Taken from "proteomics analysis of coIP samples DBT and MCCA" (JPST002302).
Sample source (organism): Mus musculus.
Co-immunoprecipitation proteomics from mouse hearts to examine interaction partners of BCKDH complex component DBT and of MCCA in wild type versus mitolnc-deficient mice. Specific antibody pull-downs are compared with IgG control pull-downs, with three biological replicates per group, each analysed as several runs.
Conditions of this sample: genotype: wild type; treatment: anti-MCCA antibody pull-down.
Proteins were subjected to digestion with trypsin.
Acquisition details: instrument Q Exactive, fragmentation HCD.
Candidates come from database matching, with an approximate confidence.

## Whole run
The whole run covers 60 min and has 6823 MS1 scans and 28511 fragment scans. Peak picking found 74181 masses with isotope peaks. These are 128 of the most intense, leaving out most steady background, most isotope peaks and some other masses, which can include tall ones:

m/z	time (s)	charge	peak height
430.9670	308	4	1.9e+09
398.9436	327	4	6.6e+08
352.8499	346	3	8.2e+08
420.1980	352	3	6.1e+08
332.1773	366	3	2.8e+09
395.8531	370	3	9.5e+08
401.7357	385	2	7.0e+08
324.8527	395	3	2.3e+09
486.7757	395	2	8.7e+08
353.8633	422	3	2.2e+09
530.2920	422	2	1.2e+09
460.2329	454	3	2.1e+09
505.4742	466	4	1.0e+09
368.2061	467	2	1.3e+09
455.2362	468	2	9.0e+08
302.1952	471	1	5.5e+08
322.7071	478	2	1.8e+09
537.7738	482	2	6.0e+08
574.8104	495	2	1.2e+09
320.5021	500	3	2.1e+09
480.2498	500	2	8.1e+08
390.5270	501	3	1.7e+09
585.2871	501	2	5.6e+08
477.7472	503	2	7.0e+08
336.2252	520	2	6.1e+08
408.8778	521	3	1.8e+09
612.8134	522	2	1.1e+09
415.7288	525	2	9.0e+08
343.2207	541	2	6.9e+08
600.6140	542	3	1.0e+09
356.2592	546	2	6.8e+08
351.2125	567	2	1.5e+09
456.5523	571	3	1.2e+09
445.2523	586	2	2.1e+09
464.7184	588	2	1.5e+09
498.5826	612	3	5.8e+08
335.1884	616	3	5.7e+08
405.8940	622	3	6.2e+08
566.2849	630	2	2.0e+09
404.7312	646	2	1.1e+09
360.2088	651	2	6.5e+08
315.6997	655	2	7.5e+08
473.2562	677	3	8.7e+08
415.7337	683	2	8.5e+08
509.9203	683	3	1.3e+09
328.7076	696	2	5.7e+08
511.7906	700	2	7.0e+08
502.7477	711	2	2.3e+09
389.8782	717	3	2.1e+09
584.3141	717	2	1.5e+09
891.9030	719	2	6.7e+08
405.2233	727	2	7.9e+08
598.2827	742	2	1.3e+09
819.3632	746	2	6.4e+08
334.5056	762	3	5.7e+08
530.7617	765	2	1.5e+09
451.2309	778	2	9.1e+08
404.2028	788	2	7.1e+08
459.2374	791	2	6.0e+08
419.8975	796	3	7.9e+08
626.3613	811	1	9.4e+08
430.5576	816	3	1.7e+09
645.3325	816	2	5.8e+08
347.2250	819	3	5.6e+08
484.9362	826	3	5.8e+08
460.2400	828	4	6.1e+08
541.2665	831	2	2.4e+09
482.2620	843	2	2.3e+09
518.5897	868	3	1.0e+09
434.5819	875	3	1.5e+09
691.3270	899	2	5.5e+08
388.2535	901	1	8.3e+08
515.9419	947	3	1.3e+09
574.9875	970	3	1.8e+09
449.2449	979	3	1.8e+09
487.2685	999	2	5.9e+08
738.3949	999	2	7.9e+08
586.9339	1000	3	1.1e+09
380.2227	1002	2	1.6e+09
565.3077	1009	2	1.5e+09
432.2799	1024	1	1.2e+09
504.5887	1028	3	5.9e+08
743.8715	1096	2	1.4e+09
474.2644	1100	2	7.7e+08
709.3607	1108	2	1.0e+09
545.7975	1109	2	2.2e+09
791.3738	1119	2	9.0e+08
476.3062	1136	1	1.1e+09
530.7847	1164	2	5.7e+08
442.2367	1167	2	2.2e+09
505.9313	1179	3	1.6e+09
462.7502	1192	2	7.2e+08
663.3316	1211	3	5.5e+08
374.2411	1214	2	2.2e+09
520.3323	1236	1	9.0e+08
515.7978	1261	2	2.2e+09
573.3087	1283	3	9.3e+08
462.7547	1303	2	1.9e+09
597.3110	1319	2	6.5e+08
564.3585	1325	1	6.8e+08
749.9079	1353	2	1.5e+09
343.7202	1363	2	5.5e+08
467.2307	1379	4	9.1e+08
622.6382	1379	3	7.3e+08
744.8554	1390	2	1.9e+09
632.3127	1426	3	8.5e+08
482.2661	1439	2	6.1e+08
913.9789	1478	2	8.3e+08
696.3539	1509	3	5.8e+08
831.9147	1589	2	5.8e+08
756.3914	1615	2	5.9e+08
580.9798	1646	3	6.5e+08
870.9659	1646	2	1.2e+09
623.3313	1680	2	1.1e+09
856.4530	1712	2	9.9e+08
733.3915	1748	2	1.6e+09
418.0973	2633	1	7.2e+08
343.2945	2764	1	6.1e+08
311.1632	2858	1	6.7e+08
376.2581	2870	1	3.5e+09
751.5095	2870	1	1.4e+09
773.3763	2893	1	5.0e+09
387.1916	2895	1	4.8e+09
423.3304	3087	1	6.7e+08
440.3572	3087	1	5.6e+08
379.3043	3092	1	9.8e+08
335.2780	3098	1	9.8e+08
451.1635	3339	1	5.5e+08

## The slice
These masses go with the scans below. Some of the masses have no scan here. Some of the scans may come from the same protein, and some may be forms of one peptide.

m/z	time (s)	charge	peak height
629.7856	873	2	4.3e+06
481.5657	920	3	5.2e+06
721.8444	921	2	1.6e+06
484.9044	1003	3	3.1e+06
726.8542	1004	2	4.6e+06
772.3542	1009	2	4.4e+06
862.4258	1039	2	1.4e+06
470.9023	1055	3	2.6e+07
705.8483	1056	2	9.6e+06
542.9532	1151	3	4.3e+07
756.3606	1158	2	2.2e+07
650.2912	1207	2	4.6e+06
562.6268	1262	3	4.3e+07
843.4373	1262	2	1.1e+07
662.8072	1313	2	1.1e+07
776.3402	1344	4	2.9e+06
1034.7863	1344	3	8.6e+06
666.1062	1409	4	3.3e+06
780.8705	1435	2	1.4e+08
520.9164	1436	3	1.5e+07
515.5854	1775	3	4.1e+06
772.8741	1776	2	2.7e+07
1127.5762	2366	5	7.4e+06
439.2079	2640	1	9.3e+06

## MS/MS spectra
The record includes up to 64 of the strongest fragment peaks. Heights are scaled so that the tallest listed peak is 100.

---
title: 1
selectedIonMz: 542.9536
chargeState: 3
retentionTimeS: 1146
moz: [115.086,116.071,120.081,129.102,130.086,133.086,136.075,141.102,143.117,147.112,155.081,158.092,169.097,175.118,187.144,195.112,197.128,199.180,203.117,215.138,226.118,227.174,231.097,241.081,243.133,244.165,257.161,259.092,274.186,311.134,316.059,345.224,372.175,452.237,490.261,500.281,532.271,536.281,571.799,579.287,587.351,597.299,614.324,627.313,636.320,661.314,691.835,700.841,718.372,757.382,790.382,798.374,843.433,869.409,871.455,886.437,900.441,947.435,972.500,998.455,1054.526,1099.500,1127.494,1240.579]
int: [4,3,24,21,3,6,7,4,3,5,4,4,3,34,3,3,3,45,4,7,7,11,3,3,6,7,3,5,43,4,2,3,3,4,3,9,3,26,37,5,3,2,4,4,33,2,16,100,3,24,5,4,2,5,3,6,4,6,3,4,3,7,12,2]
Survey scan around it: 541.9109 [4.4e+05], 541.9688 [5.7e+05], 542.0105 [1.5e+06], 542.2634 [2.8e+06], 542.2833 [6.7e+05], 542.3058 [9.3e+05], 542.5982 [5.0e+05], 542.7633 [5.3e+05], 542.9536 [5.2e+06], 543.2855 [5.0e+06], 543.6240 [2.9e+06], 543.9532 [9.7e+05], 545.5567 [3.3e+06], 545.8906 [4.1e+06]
Identified fragments: none made
Suggested sequence: unidentified

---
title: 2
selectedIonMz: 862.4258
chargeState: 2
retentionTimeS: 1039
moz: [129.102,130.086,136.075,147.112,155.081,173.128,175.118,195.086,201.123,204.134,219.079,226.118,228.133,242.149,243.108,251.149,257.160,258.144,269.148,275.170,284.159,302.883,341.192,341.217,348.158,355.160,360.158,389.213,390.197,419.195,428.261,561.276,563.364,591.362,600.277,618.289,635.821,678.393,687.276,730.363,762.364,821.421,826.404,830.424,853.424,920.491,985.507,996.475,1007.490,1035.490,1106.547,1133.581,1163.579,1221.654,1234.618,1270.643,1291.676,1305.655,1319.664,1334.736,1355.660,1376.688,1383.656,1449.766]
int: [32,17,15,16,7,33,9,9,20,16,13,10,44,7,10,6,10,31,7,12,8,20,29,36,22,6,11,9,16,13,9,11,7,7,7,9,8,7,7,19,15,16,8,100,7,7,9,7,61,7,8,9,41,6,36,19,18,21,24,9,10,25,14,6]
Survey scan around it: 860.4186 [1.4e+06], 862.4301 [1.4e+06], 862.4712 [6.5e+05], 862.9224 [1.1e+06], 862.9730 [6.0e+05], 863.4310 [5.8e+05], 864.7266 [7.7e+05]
Identified fragments:
147.112  y1
204.134  y2
341.192  y3
1007.490  y9
1106.547  y10
1234.618  y12
1305.655  y13
1376.688  y14
762.364  y15^2
201.123  b2
348.158  b3
419.195  b4
618.289  b7
1163.579  b12
1383.656  b14
129.102  y1-H2O
130.086  y1-NH3
730.363  y15-CH4SO^2
284.159  b3-CH4SO
600.277  b7-H2O
1319.664  b14-CH4SO
173.128  a2
1355.660  a14
830.424  precursor-CH4SO^2
853.424  precursor-H2O^2
195.086  internal-HG
219.079  internal-M(+15.99)A
228.133  internal-AGV
136.075  imm. Y
Suggested sequence: SIM(+15.99)AAAGVPVVEGYHGK plus a sodium ion in place of a proton (+21.982 Da), site not determined, probability 0.90
Protein: Methylcrotonoyl-CoA carboxylase subunit alpha, mitochondrial (Mccc1, Q99MR8)

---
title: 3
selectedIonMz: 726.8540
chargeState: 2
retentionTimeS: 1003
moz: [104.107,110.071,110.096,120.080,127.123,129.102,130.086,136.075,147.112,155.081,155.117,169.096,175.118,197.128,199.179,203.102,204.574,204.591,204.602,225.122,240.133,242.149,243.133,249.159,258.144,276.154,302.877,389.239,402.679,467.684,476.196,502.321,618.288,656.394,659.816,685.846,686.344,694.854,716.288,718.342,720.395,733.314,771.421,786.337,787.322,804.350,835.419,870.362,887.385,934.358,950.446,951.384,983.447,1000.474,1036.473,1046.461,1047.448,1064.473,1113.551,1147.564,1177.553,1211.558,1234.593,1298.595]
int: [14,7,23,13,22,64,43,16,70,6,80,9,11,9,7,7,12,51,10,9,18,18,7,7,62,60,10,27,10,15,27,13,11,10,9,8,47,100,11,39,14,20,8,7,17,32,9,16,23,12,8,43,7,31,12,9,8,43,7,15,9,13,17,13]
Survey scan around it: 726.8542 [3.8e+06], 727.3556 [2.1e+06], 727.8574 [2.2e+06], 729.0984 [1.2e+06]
Identified fragments:
147.112  y1
276.154  y2
389.239  y3
502.321  y4
720.395  y6
835.419  y7
950.446  y8
1211.558  y10
1298.595  y11
155.117  b1
242.149  b2
618.288  b5
733.314  b6
804.350  b7
402.679  b7^2
951.384  b8
476.196  b8^2
1064.473  b9
1177.553  b10
129.102  y1-H2O
130.086  y1-NH3
258.144  y2-H2O
656.394  y6-CH4SO
771.421  y7-CH4SO
1147.564  y10-CH4SO
1234.593  y11-CH4SO
225.122  b2-NH3
716.288  b6-NH3
786.337  b7-H2O
787.322  b7-NH3
887.385  b8-CH4SO
934.358  b8-NH3
467.684  b8-NH3^2
1000.474  b9-CH4SO
1046.461  b9-H2O
1047.448  b9-NH3
1113.551  b10-CH4SO
127.123  a1
1036.473  a9
694.854  precursor-CH4SO^2
718.342  precursor-NH3^2
243.133  internal-IE
120.080  imm. F
Suggested sequence: (+26.02)-KSFNDDAM(+15.99)LIEK, probability 0.90
Protein: Methylcrotonoyl-CoA carboxylase subunit alpha, mitochondrial (Mccc1, Q99MR8)

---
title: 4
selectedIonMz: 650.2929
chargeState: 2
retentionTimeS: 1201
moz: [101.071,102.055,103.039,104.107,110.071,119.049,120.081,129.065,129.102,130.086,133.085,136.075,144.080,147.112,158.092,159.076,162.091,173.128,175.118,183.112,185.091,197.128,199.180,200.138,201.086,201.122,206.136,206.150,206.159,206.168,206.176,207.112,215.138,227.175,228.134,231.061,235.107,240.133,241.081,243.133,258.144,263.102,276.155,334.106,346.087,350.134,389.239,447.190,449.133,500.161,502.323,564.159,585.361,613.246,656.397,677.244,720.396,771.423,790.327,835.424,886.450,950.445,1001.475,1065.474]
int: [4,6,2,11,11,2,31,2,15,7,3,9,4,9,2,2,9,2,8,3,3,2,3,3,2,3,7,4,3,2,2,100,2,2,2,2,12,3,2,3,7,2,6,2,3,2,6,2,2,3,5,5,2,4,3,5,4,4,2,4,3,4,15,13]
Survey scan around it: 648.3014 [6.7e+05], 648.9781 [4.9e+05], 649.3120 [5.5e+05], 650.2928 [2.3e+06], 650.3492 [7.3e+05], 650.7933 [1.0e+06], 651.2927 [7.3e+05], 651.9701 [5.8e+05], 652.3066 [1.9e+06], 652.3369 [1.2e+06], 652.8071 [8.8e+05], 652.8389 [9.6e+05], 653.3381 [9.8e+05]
Relative to scan 3, this peptide measures about 153.12 Da lighter. Shared peaks include scan 3's y1, y2, y3, y4, y6, y7 and y8.
Identified fragments:
147.112  y1
276.155  y2
389.239  y3
502.323  y4
720.396  y6
835.424  y7
950.445  y8
1065.474  y9
235.107  b2
350.134  b3
129.102  y1-H2O
130.086  y1-NH3
258.144  y2-H2O
585.361  y5-CH4SO
656.397  y6-CH4SO
771.423  y7-CH4SO
886.450  y8-CH4SO
1001.475  y9-CH4SO
207.112  a2
199.180  internal-LI-CO
215.138  internal-IE-CO
227.175  internal-LI
231.061  internal-N(+0.98)D
243.133  internal-IE
263.102  internal-FN(+0.98)
334.106  internal-DAM(+15.99)
346.087  internal-N(+0.98)DD
447.190  internal-DAM(+15.99)L
449.133  internal-DDAM(+15.99)
102.055  imm. E
120.081  imm. F
Suggested sequence: SFN(+0.98)DDAM(+15.99)LIEK, probability 0.99
Protein: Methylcrotonoyl-CoA carboxylase subunit alpha, mitochondrial (Mccc1, Q99MR8)

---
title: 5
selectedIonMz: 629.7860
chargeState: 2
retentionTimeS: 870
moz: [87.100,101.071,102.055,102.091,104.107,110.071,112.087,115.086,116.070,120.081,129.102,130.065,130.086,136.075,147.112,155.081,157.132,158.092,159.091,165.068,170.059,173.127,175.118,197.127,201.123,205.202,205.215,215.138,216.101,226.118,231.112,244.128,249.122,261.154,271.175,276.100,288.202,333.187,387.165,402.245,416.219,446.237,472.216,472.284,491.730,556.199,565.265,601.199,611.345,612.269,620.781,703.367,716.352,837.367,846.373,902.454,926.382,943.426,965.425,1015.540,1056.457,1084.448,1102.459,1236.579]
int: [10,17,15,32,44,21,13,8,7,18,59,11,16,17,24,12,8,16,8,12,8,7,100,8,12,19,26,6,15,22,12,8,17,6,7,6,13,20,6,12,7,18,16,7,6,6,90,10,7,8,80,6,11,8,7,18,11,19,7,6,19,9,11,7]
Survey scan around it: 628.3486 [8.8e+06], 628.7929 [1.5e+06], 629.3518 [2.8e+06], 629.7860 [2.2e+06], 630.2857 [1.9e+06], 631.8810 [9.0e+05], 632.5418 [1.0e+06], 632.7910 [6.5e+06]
Identified fragments: none made
Suggested sequence: unidentified

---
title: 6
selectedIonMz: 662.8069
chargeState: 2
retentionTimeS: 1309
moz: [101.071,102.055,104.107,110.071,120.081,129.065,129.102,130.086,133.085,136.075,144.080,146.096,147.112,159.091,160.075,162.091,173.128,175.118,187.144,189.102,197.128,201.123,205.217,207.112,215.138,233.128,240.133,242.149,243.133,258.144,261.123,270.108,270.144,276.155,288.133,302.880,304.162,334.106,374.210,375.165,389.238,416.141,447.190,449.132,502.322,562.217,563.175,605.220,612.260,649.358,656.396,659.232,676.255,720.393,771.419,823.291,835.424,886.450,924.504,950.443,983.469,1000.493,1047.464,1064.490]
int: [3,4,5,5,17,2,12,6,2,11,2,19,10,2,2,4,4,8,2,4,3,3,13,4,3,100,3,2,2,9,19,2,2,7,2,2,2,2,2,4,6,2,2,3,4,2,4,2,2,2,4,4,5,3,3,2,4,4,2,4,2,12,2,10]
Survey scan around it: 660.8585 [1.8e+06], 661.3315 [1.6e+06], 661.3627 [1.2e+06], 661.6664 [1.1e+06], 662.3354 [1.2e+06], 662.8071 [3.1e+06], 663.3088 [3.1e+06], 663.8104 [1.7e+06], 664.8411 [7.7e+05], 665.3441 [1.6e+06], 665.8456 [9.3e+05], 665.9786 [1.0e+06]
Against scan 3, this peptide measures about 128.09 Da lighter. Shared peaks include that scan's y1, y2, y3, y4, y6, y7 and y8. Shifted by that mass: that scan's b6 to 605.220 (b5 here), b7 to 676.255 (b6 here), b8 to 823.291 (b7 here).
Identified fragments:
147.112  y1
276.155  y2
389.238  y3
502.322  y4
649.358  y5
720.393  y6
835.424  y7
950.443  y8
1064.490  y9
261.123  b2
375.165  b3
605.220  b5
676.255  b6
823.291  b7
129.102  y1-H2O
130.086  y1-NH3
258.144  y2-H2O
656.396  y6-CH4SO
771.419  y7-CH4SO
886.450  y8-CH4SO
1000.493  y9-CH4SO
1047.464  y9-NH3
659.232  b6-NH3
233.128  a2
215.138  internal-IE-CO
243.133  internal-IE
334.106  internal-DAM(+15.99)
374.210  internal-M(+15.99)LI
416.141  internal-NDDA
447.190  internal-DAM(+15.99)L
449.132  internal-DDAM(+15.99)
102.055  imm. E
120.081  imm. F
Suggested sequence: (+26.02)-SFNDDAM(+15.99)LIEK, probability 0.80
Protein: Methylcrotonoyl-CoA carboxylase subunit alpha, mitochondrial (Mccc1, Q99MR8), if the peptide is right

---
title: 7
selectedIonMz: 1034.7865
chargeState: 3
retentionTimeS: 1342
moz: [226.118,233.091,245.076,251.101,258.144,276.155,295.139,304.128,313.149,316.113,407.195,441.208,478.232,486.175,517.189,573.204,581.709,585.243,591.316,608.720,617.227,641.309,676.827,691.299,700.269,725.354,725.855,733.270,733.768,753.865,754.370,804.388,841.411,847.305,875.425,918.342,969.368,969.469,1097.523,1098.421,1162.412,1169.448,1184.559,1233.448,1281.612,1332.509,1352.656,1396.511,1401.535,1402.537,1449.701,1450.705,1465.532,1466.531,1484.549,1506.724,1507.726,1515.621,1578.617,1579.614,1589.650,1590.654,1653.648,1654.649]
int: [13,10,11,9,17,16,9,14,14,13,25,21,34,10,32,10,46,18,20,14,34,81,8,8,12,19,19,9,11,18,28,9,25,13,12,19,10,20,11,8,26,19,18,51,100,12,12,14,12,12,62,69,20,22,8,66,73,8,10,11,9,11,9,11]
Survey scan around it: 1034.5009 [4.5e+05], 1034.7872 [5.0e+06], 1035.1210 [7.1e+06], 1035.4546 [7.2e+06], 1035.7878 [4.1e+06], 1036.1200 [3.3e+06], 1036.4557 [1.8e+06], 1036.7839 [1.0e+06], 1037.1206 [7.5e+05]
Identified fragments:
276.155  y2
407.195  y3
478.232  y4
591.316  y5
841.411  y7
969.469  y8
1097.523  y9
1184.559  y10
1281.612  y11
641.309  y11^2
1352.656  y12
676.827  y12^2
1449.701  y13
725.354  y13^2
1506.724  y14
753.865  y14^2
486.175  b4
585.243  b5
700.269  b6
847.305  b7
918.342  b8
517.189  b9^2
1162.412  b10
581.709  b10^2
1233.448  b11
617.227  b11^2
1396.511  b12
1653.648  b15
258.144  y2-H2O
969.368  b9-CH4SO
1169.448  b11-CH4SO
608.720  b11-NH3^2
1332.509  b12-CH4SO
1465.532  b13-H2O
733.270  b13-H2O^2
733.768  b13-NH3^2
1578.617  b14-H2O
1579.614  b14-NH3
1589.650  b15-CH4SO
226.118  internal-GPA
233.091  internal-YS-H2O
245.076  internal-DE
251.101  internal-YS
295.139  internal-PSQ-H2O
313.149  internal-PSQ
316.113  internal-ADE
441.208  internal-PSQQ
691.299  internal-PSQQSY
725.855  y13^2 isotope
754.370  y14^2 isotope
1450.705  y13 isotope
1466.531  b13-H2O isotope
1507.726  y14 isotope
1590.654  b15-CH4SO isotope
1654.649  b15 isotope
Suggested sequence: NSM(+15.99)HVDM(+15.99)ADEAYSIGPAPSQQSYLAMEK, probability 0.99
Protein: Methylcrotonoyl-CoA carboxylase subunit alpha, mitochondrial (Mccc1, Q99MR8)

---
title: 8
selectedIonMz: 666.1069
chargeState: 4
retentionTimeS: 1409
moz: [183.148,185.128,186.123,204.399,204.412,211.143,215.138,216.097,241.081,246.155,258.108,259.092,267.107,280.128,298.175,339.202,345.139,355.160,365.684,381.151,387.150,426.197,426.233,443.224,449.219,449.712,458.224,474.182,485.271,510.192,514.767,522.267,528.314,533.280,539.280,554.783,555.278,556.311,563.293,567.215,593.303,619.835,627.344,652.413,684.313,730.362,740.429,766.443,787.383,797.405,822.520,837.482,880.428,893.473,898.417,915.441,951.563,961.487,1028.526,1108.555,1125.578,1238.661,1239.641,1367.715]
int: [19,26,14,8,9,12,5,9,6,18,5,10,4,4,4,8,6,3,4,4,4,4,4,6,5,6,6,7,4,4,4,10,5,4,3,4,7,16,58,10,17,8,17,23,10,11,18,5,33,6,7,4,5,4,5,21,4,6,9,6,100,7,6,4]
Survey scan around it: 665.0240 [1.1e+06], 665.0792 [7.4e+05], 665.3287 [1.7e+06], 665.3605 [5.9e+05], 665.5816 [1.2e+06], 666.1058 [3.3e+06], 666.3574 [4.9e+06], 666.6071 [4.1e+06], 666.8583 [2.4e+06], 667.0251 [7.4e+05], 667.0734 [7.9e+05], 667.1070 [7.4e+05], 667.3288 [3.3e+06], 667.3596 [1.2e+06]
Identified fragments:
246.155  y2
522.267  y4
593.303  y5
730.362  y6
365.684  y6^2
787.383  y7
915.441  y8
458.224  y8^2
1028.526  y9
514.767  y9^2
1125.578  y10
563.293  y10^2
1238.661  y11
619.835  y11^2
1367.715  y12
961.487  y17^2
185.128  b2
627.344  b6
740.429  b7
837.482  b8
898.417  y8-NH3
449.219  y8-H2O^2
449.712  y8-NH3^2
1108.555  y10-NH3
554.783  y10-NH3^2
183.148  internal-IP-CO
211.143  internal-IP
216.097  internal-SQ
241.081  internal-EE-H2O
258.108  internal-QE
259.092  internal-EE
298.175  internal-PLS
339.202  internal-PLQ
345.139  internal-SQE
387.150  internal-QEE
426.233  internal-PLSQ
443.224  internal-AGEK(+57.02)
474.182  internal-SQEE
485.271  internal-GEK(+57.02)I
533.280  internal-PLQGH
555.278  internal-PLSQE
Suggested sequence: IAAGEK(+57.02)IPLSQEEIPLQGHAFEAR, probability 0.70
Protein: Methylcrotonoyl-CoA carboxylase subunit alpha, mitochondrial (Mccc1, Q99MR8), if the peptide is right

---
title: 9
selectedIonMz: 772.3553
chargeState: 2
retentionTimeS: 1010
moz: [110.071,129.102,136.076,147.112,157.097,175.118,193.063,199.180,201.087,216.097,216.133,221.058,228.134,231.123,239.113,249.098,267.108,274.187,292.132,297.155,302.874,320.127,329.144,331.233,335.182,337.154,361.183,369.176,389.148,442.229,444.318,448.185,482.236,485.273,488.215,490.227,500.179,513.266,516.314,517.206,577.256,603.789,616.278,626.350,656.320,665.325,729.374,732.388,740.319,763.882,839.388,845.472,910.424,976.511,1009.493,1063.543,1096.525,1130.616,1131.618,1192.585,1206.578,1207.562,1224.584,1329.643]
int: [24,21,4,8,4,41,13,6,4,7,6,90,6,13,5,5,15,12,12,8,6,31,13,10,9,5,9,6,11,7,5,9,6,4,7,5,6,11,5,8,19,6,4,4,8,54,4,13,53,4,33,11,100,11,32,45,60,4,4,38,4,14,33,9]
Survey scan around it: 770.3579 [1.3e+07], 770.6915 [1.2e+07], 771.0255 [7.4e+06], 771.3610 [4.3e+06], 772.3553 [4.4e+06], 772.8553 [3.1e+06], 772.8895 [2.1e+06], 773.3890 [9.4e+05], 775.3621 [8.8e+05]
Identified fragments:
175.118  y1
361.183  y3
490.227  y4
577.256  y5
740.319  y6
839.388  y7
910.424  y8
1009.493  y9
1096.525  y10
1224.584  y11
221.058  b2
320.127  b3
448.185  b4
1206.578  y11-H2O
1207.562  y11-NH3
603.789  y11-H2O^2
517.206  b5-H2O
616.278  b6-H2O
193.063  a2
292.132  a3
129.102  internal-GV-CO
157.097  internal-GV
201.087  internal-EA
216.097  internal-QS
228.134  internal-VQ
136.076  imm. Y
Suggested sequence: M(+31.99)GVQSVAVYSEADR, probability 0.85
Protein: Methylcrotonoyl-CoA carboxylase subunit alpha, mitochondrial (Mccc1, Q99MR8)

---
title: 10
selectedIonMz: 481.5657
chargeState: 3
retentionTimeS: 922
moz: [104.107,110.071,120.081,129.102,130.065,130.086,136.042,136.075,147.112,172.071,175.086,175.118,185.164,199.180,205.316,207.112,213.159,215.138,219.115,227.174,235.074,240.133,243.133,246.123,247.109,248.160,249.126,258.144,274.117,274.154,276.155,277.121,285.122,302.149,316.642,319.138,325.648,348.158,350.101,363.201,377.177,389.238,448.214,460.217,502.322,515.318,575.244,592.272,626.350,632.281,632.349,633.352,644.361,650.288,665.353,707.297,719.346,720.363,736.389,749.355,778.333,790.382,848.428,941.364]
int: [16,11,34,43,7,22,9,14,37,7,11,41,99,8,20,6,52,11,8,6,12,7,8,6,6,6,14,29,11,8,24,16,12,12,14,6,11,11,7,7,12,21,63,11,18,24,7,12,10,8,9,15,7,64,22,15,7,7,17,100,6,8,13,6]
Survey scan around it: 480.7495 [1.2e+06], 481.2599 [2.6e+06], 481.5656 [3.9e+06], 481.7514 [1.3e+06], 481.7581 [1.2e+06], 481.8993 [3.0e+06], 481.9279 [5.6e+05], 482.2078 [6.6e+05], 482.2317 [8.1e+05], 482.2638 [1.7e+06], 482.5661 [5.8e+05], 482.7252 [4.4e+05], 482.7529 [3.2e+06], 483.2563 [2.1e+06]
Against scan 3, this peptide measures about 10.02 Da lighter. Recurring here: scan 3's y1, y2, y3 and y4. Moved by the same mass: that scan's b8 to 941.364.
Identified fragments:
147.112  y1
276.155  y2
389.238  y3
502.322  y4
665.353  y5
736.389  y6
363.201  b3
592.272  b5
707.297  b6
778.333  b7
941.364  b8
129.102  y1-H2O
130.086  y1-NH3
258.144  y2-H2O
460.217  b4-NH3
575.244  b5-NH3
348.158  internal-AM(+31.99)L
350.101  internal-DAM(+31.99)
120.081  imm. F
Suggested sequence: KSFNDDAM(+31.99)LIEK, probability 0.90
Protein: Methylcrotonoyl-CoA carboxylase subunit alpha, mitochondrial (Mccc1, Q99MR8)

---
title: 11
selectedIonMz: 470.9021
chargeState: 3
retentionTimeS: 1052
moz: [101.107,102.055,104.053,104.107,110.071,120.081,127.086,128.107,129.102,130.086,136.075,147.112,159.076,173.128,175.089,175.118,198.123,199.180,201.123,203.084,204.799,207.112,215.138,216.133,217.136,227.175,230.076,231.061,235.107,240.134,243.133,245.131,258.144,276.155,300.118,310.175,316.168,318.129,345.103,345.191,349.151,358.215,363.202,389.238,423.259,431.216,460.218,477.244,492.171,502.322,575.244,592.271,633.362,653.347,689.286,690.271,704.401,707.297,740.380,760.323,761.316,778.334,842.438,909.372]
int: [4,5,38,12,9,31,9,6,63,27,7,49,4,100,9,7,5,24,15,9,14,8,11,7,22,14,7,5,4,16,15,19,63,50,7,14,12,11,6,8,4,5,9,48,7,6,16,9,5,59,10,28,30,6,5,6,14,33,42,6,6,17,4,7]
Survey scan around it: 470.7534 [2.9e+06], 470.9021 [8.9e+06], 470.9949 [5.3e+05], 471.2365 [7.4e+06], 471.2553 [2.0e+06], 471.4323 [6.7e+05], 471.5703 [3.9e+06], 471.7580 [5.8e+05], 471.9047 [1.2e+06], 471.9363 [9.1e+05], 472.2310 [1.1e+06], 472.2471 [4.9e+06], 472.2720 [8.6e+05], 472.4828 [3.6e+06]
Compared with scan 10, this peptide measures about 31.99 Da lighter. Recurring here: scan 10's b3, b5, b6, b7, y1, y2, y3 and y4. Shifted by that mass: scan 10's b8 to 909.372, y5 to 633.362, y6 to 704.401.
Identified fragments:
147.112  y1
276.155  y2
389.238  y3
502.322  y4
633.362  y5
704.401  y6
216.133  b2
363.202  b3
477.244  b4
592.271  b5
707.297  b6
778.334  b7
909.372  b8
129.102  y1-H2O
130.086  y1-NH3
258.144  y2-H2O
198.123  b2-H2O
345.191  b3-H2O
460.218  b4-NH3
575.244  b5-NH3
689.286  b6-H2O
690.271  b6-NH3
760.323  b7-H2O
101.107  a1
175.089  internal-AM-CO
199.180  internal-LI-CO
203.084  internal-AM
207.112  internal-SF-CO
215.138  internal-IE-CO
217.136  internal-ML-CO
227.175  internal-LI
230.076  internal-ND
231.061  internal-DD
235.107  internal-SF
243.133  internal-IE
245.131  internal-ML
316.168  internal-AML
345.103  internal-NDD
349.151  internal-SFN
358.215  internal-MLI
492.171  internal-FNDD
102.055  imm. E
104.053  imm. M
120.081  imm. F
Suggested sequence: KSFNDDAMLIEK, probability 0.99
Protein: Methylcrotonoyl-CoA carboxylase subunit alpha, mitochondrial (Mccc1, Q99MR8)

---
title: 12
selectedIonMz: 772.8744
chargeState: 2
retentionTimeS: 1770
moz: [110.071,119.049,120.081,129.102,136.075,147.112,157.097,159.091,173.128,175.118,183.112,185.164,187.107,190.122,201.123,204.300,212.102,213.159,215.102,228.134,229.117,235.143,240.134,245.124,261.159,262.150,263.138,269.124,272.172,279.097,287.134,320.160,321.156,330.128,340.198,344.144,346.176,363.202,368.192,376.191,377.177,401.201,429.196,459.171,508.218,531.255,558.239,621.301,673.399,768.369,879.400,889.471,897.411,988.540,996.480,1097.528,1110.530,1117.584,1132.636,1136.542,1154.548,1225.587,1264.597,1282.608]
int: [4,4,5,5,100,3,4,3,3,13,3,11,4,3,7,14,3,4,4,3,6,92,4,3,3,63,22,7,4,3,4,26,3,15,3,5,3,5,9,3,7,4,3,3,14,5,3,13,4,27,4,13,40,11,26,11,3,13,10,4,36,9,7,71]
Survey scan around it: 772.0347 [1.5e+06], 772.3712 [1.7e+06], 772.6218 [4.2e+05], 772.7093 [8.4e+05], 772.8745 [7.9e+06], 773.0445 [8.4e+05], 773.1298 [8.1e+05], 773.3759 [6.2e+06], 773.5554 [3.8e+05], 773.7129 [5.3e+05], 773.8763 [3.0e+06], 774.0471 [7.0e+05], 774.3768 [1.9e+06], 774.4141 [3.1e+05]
Identified fragments:
175.118  y1
262.150  y2
377.177  y3
508.218  y4
621.301  y5
768.369  y6
897.411  y7
996.480  y8
1097.528  y9
1154.548  y10
1225.587  y11
1282.608  y12
263.138  b2
320.160  b3
245.124  y2-NH3
879.400  y7-H2O
1136.542  y10-H2O
1264.597  y12-H2O
531.255  b6-H2O
235.143  a2
129.102  internal-VG-CO
157.097  internal-VG
173.128  internal-TV-CO
183.112  internal-TV-H2O
201.123  internal-TV
228.134  internal-VGA
229.117  internal-VE
261.159  internal-FI
287.134  internal-GAGT
120.081  imm. F
136.075  imm. Y
Suggested sequence: YVGAGTVEFIMDSR, probability 0.99
Protein: Methylcrotonoyl-CoA carboxylase subunit alpha, mitochondrial (Mccc1, Q99MR8)

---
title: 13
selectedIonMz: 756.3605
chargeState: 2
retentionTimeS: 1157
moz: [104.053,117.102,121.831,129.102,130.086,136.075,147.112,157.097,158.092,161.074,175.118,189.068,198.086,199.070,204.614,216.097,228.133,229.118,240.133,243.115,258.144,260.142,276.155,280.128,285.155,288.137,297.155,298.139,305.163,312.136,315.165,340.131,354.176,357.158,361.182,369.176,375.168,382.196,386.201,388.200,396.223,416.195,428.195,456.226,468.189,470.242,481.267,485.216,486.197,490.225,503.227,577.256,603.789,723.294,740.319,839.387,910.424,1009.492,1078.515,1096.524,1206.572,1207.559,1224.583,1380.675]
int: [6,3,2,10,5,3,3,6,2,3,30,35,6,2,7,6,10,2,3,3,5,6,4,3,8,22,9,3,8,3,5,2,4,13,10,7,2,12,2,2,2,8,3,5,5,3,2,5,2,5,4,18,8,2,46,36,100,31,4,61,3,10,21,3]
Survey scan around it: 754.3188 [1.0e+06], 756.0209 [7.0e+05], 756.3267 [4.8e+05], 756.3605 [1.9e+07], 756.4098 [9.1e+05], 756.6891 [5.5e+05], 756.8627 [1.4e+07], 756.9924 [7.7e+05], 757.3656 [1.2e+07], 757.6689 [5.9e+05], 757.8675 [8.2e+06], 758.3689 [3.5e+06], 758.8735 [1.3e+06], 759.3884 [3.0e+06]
Relative to scan 9, this peptide measures about 31.99 Da lighter. Shared peaks include scan 9's y4, y5, y6, y7, y8, y9, y10 and y11. Moved by the same mass: that scan's b2 to 189.068, b3 to 288.137, b4 to 416.195.
Identified fragments:
175.118  y1
361.182  y3
490.225  y4
577.256  y5
740.319  y6
839.387  y7
910.424  y8
1009.492  y9
1096.524  y10
1224.583  y11
1380.675  y13
189.068  b2
288.137  b3
416.195  b4
503.227  b5
158.092  y1-NH3
723.294  y6-NH3
1078.515  y10-H2O
1206.572  y11-H2O
1207.559  y11-NH3
603.789  y11-H2O^2
485.216  b5-H2O
486.197  b5-NH3
161.074  a2
260.142  a3
388.200  a4
129.102  internal-GV-CO
157.097  internal-GV
198.086  internal-QS-H2O
216.097  internal-QS
228.133  internal-VQ
240.133  internal-SVA-H2O
258.144  internal-SVA
285.155  internal-GVQ
297.155  internal-VQS-H2O
315.165  internal-VQS
386.201  internal-QSVA
104.053  imm. M
136.075  imm. Y
Suggested sequence: MGVQSVAVYSEADR, probability 0.99
Protein: Methylcrotonoyl-CoA carboxylase subunit alpha, mitochondrial (Mccc1, Q99MR8)

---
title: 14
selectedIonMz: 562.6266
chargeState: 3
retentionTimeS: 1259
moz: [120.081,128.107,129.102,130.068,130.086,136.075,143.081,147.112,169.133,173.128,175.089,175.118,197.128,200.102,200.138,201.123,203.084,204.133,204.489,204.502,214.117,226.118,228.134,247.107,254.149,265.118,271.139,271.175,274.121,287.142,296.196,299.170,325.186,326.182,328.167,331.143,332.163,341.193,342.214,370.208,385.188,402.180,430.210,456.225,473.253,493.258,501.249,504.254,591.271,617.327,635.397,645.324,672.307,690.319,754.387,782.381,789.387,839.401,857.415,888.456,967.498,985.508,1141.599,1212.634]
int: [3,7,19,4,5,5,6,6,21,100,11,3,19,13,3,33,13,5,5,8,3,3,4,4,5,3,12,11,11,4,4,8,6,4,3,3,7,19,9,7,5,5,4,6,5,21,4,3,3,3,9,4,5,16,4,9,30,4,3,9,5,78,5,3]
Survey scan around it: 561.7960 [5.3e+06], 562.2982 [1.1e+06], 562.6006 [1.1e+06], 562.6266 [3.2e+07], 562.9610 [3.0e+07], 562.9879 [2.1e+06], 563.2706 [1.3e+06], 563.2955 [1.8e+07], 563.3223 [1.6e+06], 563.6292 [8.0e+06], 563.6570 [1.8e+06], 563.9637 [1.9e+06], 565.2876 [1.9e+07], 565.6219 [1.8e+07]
Against scan 2, this peptide measures about 37.98 Da lighter. Shared peaks include scan 2's b2, y1, y2 and y3.
Identified fragments:
147.112  y1
204.133  y2
341.193  y3
504.254  y4
690.319  y6
789.387  y7
888.456  y8
985.508  y9
493.258  y9^2
1141.599  y11
1212.634  y12
201.123  b2
332.163  b3
129.102  y1-H2O
130.086  y1-NH3
672.307  y6-H2O
967.498  y9-H2O
385.188  b4-H2O
456.225  b5-H2O
173.128  a2
143.081  internal-AA
169.133  internal-VP-CO
175.089  internal-MA-CO
197.128  internal-VP
200.102  internal-AAG
203.084  internal-MA
214.117  internal-AAA
228.134  internal-AGV
254.149  internal-GVP
271.139  internal-AAAG
274.121  internal-MAA
296.196  internal-VPV
299.170  internal-AAGV
325.186  internal-AGVP
645.324  internal-PVVEGY
136.075  imm. Y
Suggested sequence: SIMAAAGVPVVEGYHGK, probability 0.99
Protein: Methylcrotonoyl-CoA carboxylase subunit alpha, mitochondrial (Mccc1, Q99MR8)

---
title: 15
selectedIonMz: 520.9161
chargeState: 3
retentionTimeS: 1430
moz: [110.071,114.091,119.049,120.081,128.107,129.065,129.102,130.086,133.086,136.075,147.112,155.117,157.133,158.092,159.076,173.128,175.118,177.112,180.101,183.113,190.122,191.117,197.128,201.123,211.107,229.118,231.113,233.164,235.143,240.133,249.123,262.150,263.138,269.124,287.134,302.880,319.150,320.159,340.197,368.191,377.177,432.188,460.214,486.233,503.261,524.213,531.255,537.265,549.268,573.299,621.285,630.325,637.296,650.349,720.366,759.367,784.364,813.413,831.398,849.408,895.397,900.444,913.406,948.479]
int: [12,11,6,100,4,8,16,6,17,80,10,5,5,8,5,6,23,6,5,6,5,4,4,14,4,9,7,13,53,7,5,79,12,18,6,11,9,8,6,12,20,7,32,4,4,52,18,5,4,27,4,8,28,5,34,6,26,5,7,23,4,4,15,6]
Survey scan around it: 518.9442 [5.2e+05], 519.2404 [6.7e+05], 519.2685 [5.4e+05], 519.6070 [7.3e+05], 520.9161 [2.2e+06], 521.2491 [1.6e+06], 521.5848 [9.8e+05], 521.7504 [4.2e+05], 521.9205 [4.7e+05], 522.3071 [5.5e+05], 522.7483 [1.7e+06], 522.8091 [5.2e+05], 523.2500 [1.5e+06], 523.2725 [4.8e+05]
Relative to scan 12, the neutral mass is about 15.99 Da heavier. Shared peaks include scan 12's b2, b3, y1, y2 and y3. Moved by the same mass: scan 12's y4 to 524.213, y5 to 637.296, y6 to 784.364, y7 to 913.406.
Identified fragments:
175.118  y1
262.150  y2
377.177  y3
524.213  y4
637.296  y5
319.150  y5^2
784.364  y6
913.406  y7
263.138  b2
320.159  b3
549.268  b6
158.092  y1-NH3
460.214  y4-CH4SO
573.299  y5-CH4SO
720.366  y6-CH4SO
849.408  y7-CH4SO
895.397  y7-H2O
948.479  y8-CH4SO
531.255  b6-H2O
630.325  b7-H2O
759.367  b8-H2O
235.143  a2
129.065  internal-GA
159.076  internal-GT
173.128  internal-TV-CO
183.113  internal-TV-H2O
201.123  internal-TV
211.107  internal-VE-H2O
229.118  internal-VE
287.134  internal-GAGT
120.081  imm. F
136.075  imm. Y
Suggested sequence: YVGAGTVEFIM(+15.99)DSR, probability 0.99
Protein: Methylcrotonoyl-CoA carboxylase subunit alpha, mitochondrial (Mccc1, Q99MR8)

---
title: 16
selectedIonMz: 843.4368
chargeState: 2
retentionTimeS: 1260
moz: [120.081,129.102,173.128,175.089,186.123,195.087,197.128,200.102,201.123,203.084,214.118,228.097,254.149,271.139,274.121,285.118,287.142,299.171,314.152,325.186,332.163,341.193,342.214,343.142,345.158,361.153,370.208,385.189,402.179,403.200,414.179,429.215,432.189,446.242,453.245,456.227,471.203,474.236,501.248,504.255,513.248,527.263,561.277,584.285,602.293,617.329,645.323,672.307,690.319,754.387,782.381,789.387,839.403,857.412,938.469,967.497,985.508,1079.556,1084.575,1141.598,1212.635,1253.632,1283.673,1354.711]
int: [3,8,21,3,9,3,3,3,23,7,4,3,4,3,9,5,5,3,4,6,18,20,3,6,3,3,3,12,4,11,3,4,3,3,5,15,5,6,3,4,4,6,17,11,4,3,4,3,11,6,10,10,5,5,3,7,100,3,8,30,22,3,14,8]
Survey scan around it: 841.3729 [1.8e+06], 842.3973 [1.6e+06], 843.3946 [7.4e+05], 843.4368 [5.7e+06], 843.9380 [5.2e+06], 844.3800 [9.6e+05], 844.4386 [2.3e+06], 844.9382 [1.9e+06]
The same neutral mass as scan 14, in a different charge state and at about the same time. The peaks in common include that scan's b3, y3, y4, y6, y7, y9, y11 and y12.
Identified fragments:
341.193  y3
504.255  y4
561.277  y5
690.319  y6
789.387  y7
985.508  y9
1084.575  y10
1141.598  y11
1212.635  y12
1283.673  y13
1354.711  y14
201.123  b2
332.163  b3
403.200  b4
474.236  b5
602.293  b7
129.102  y1-H2O
186.123  y2-H2O
672.307  y6-H2O
967.497  y9-H2O
314.152  b3-H2O
385.189  b4-H2O
456.227  b5-H2O
527.263  b6-H2O
584.285  b7-H2O
173.128  a2
446.242  a5
175.089  internal-MA-CO
195.087  internal-HG
197.128  internal-VP
200.102  internal-AAG
203.084  internal-MA
214.118  internal-AAA
254.149  internal-GVP
271.139  internal-AAAG
274.121  internal-MAA
299.171  internal-AAGV
325.186  internal-AGVP
345.158  internal-MAAA
645.323  internal-PVVEGY
Suggested sequence: SIMAAAGVPVVEGYHGK, probability 0.99
Protein: Methylcrotonoyl-CoA carboxylase subunit alpha, mitochondrial (Mccc1, Q99MR8)

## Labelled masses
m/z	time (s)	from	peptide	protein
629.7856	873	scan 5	unassigned	-
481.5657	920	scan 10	KSFNDDAM(+31.99)LIEK	Mccc1
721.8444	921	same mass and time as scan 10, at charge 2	KSFNDDAM(+31.99)LIEK	Mccc1
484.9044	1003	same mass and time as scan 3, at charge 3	(+26.02)-KSFNDDAM(+15.99)LIEK	Mccc1
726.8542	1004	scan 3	(+26.02)-KSFNDDAM(+15.99)LIEK	Mccc1
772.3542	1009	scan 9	M(+31.99)GVQSVAVYSEADR	Mccc1
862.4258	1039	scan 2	SIM(+15.99)AAAGVPVVEGYHGK with a sodium ion in place of a proton (+21.982 Da) (unlocalised)	Mccc1
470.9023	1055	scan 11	KSFNDDAMLIEK	Mccc1
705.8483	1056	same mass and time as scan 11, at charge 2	KSFNDDAMLIEK	Mccc1
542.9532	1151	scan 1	unassigned	-
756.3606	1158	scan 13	MGVQSVAVYSEADR	Mccc1
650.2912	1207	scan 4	SFN(+0.98)DDAM(+15.99)LIEK	Mccc1
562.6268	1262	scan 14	SIMAAAGVPVVEGYHGK	Mccc1
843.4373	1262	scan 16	SIMAAAGVPVVEGYHGK	Mccc1
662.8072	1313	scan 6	(+26.02)-SFNDDAM(+15.99)LIEK (uncertain)	Mccc1, if the peptide is right
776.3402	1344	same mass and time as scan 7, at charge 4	NSM(+15.99)HVDM(+15.99)ADEAYSIGPAPSQQSYLAMEK	Mccc1
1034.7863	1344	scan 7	NSM(+15.99)HVDM(+15.99)ADEAYSIGPAPSQQSYLAMEK	Mccc1
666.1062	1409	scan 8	IAAGEK(+57.02)IPLSQEEIPLQGHAFEAR (uncertain)	Mccc1, if the peptide is right
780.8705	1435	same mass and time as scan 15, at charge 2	YVGAGTVEFIM(+15.99)DSR	Mccc1
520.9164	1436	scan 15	YVGAGTVEFIM(+15.99)DSR	Mccc1
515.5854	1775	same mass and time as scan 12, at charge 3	YVGAGTVEFIMDSR	Mccc1
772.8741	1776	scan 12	YVGAGTVEFIMDSR	Mccc1
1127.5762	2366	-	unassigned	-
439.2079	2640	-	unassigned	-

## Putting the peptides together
- Scans 2, 3, 4, 7, 9, 10, 11, 12, 13, 14, 15 and 16: 6 peptides of Methylcrotonoyl-CoA carboxylase subunit alpha, mitochondrial (Mccc1, Q99MR8). These scans cover residues 67-108, 164-180, 233-244 and 311-324 of its 717 residues. Scans 6 and 8 may belong here too.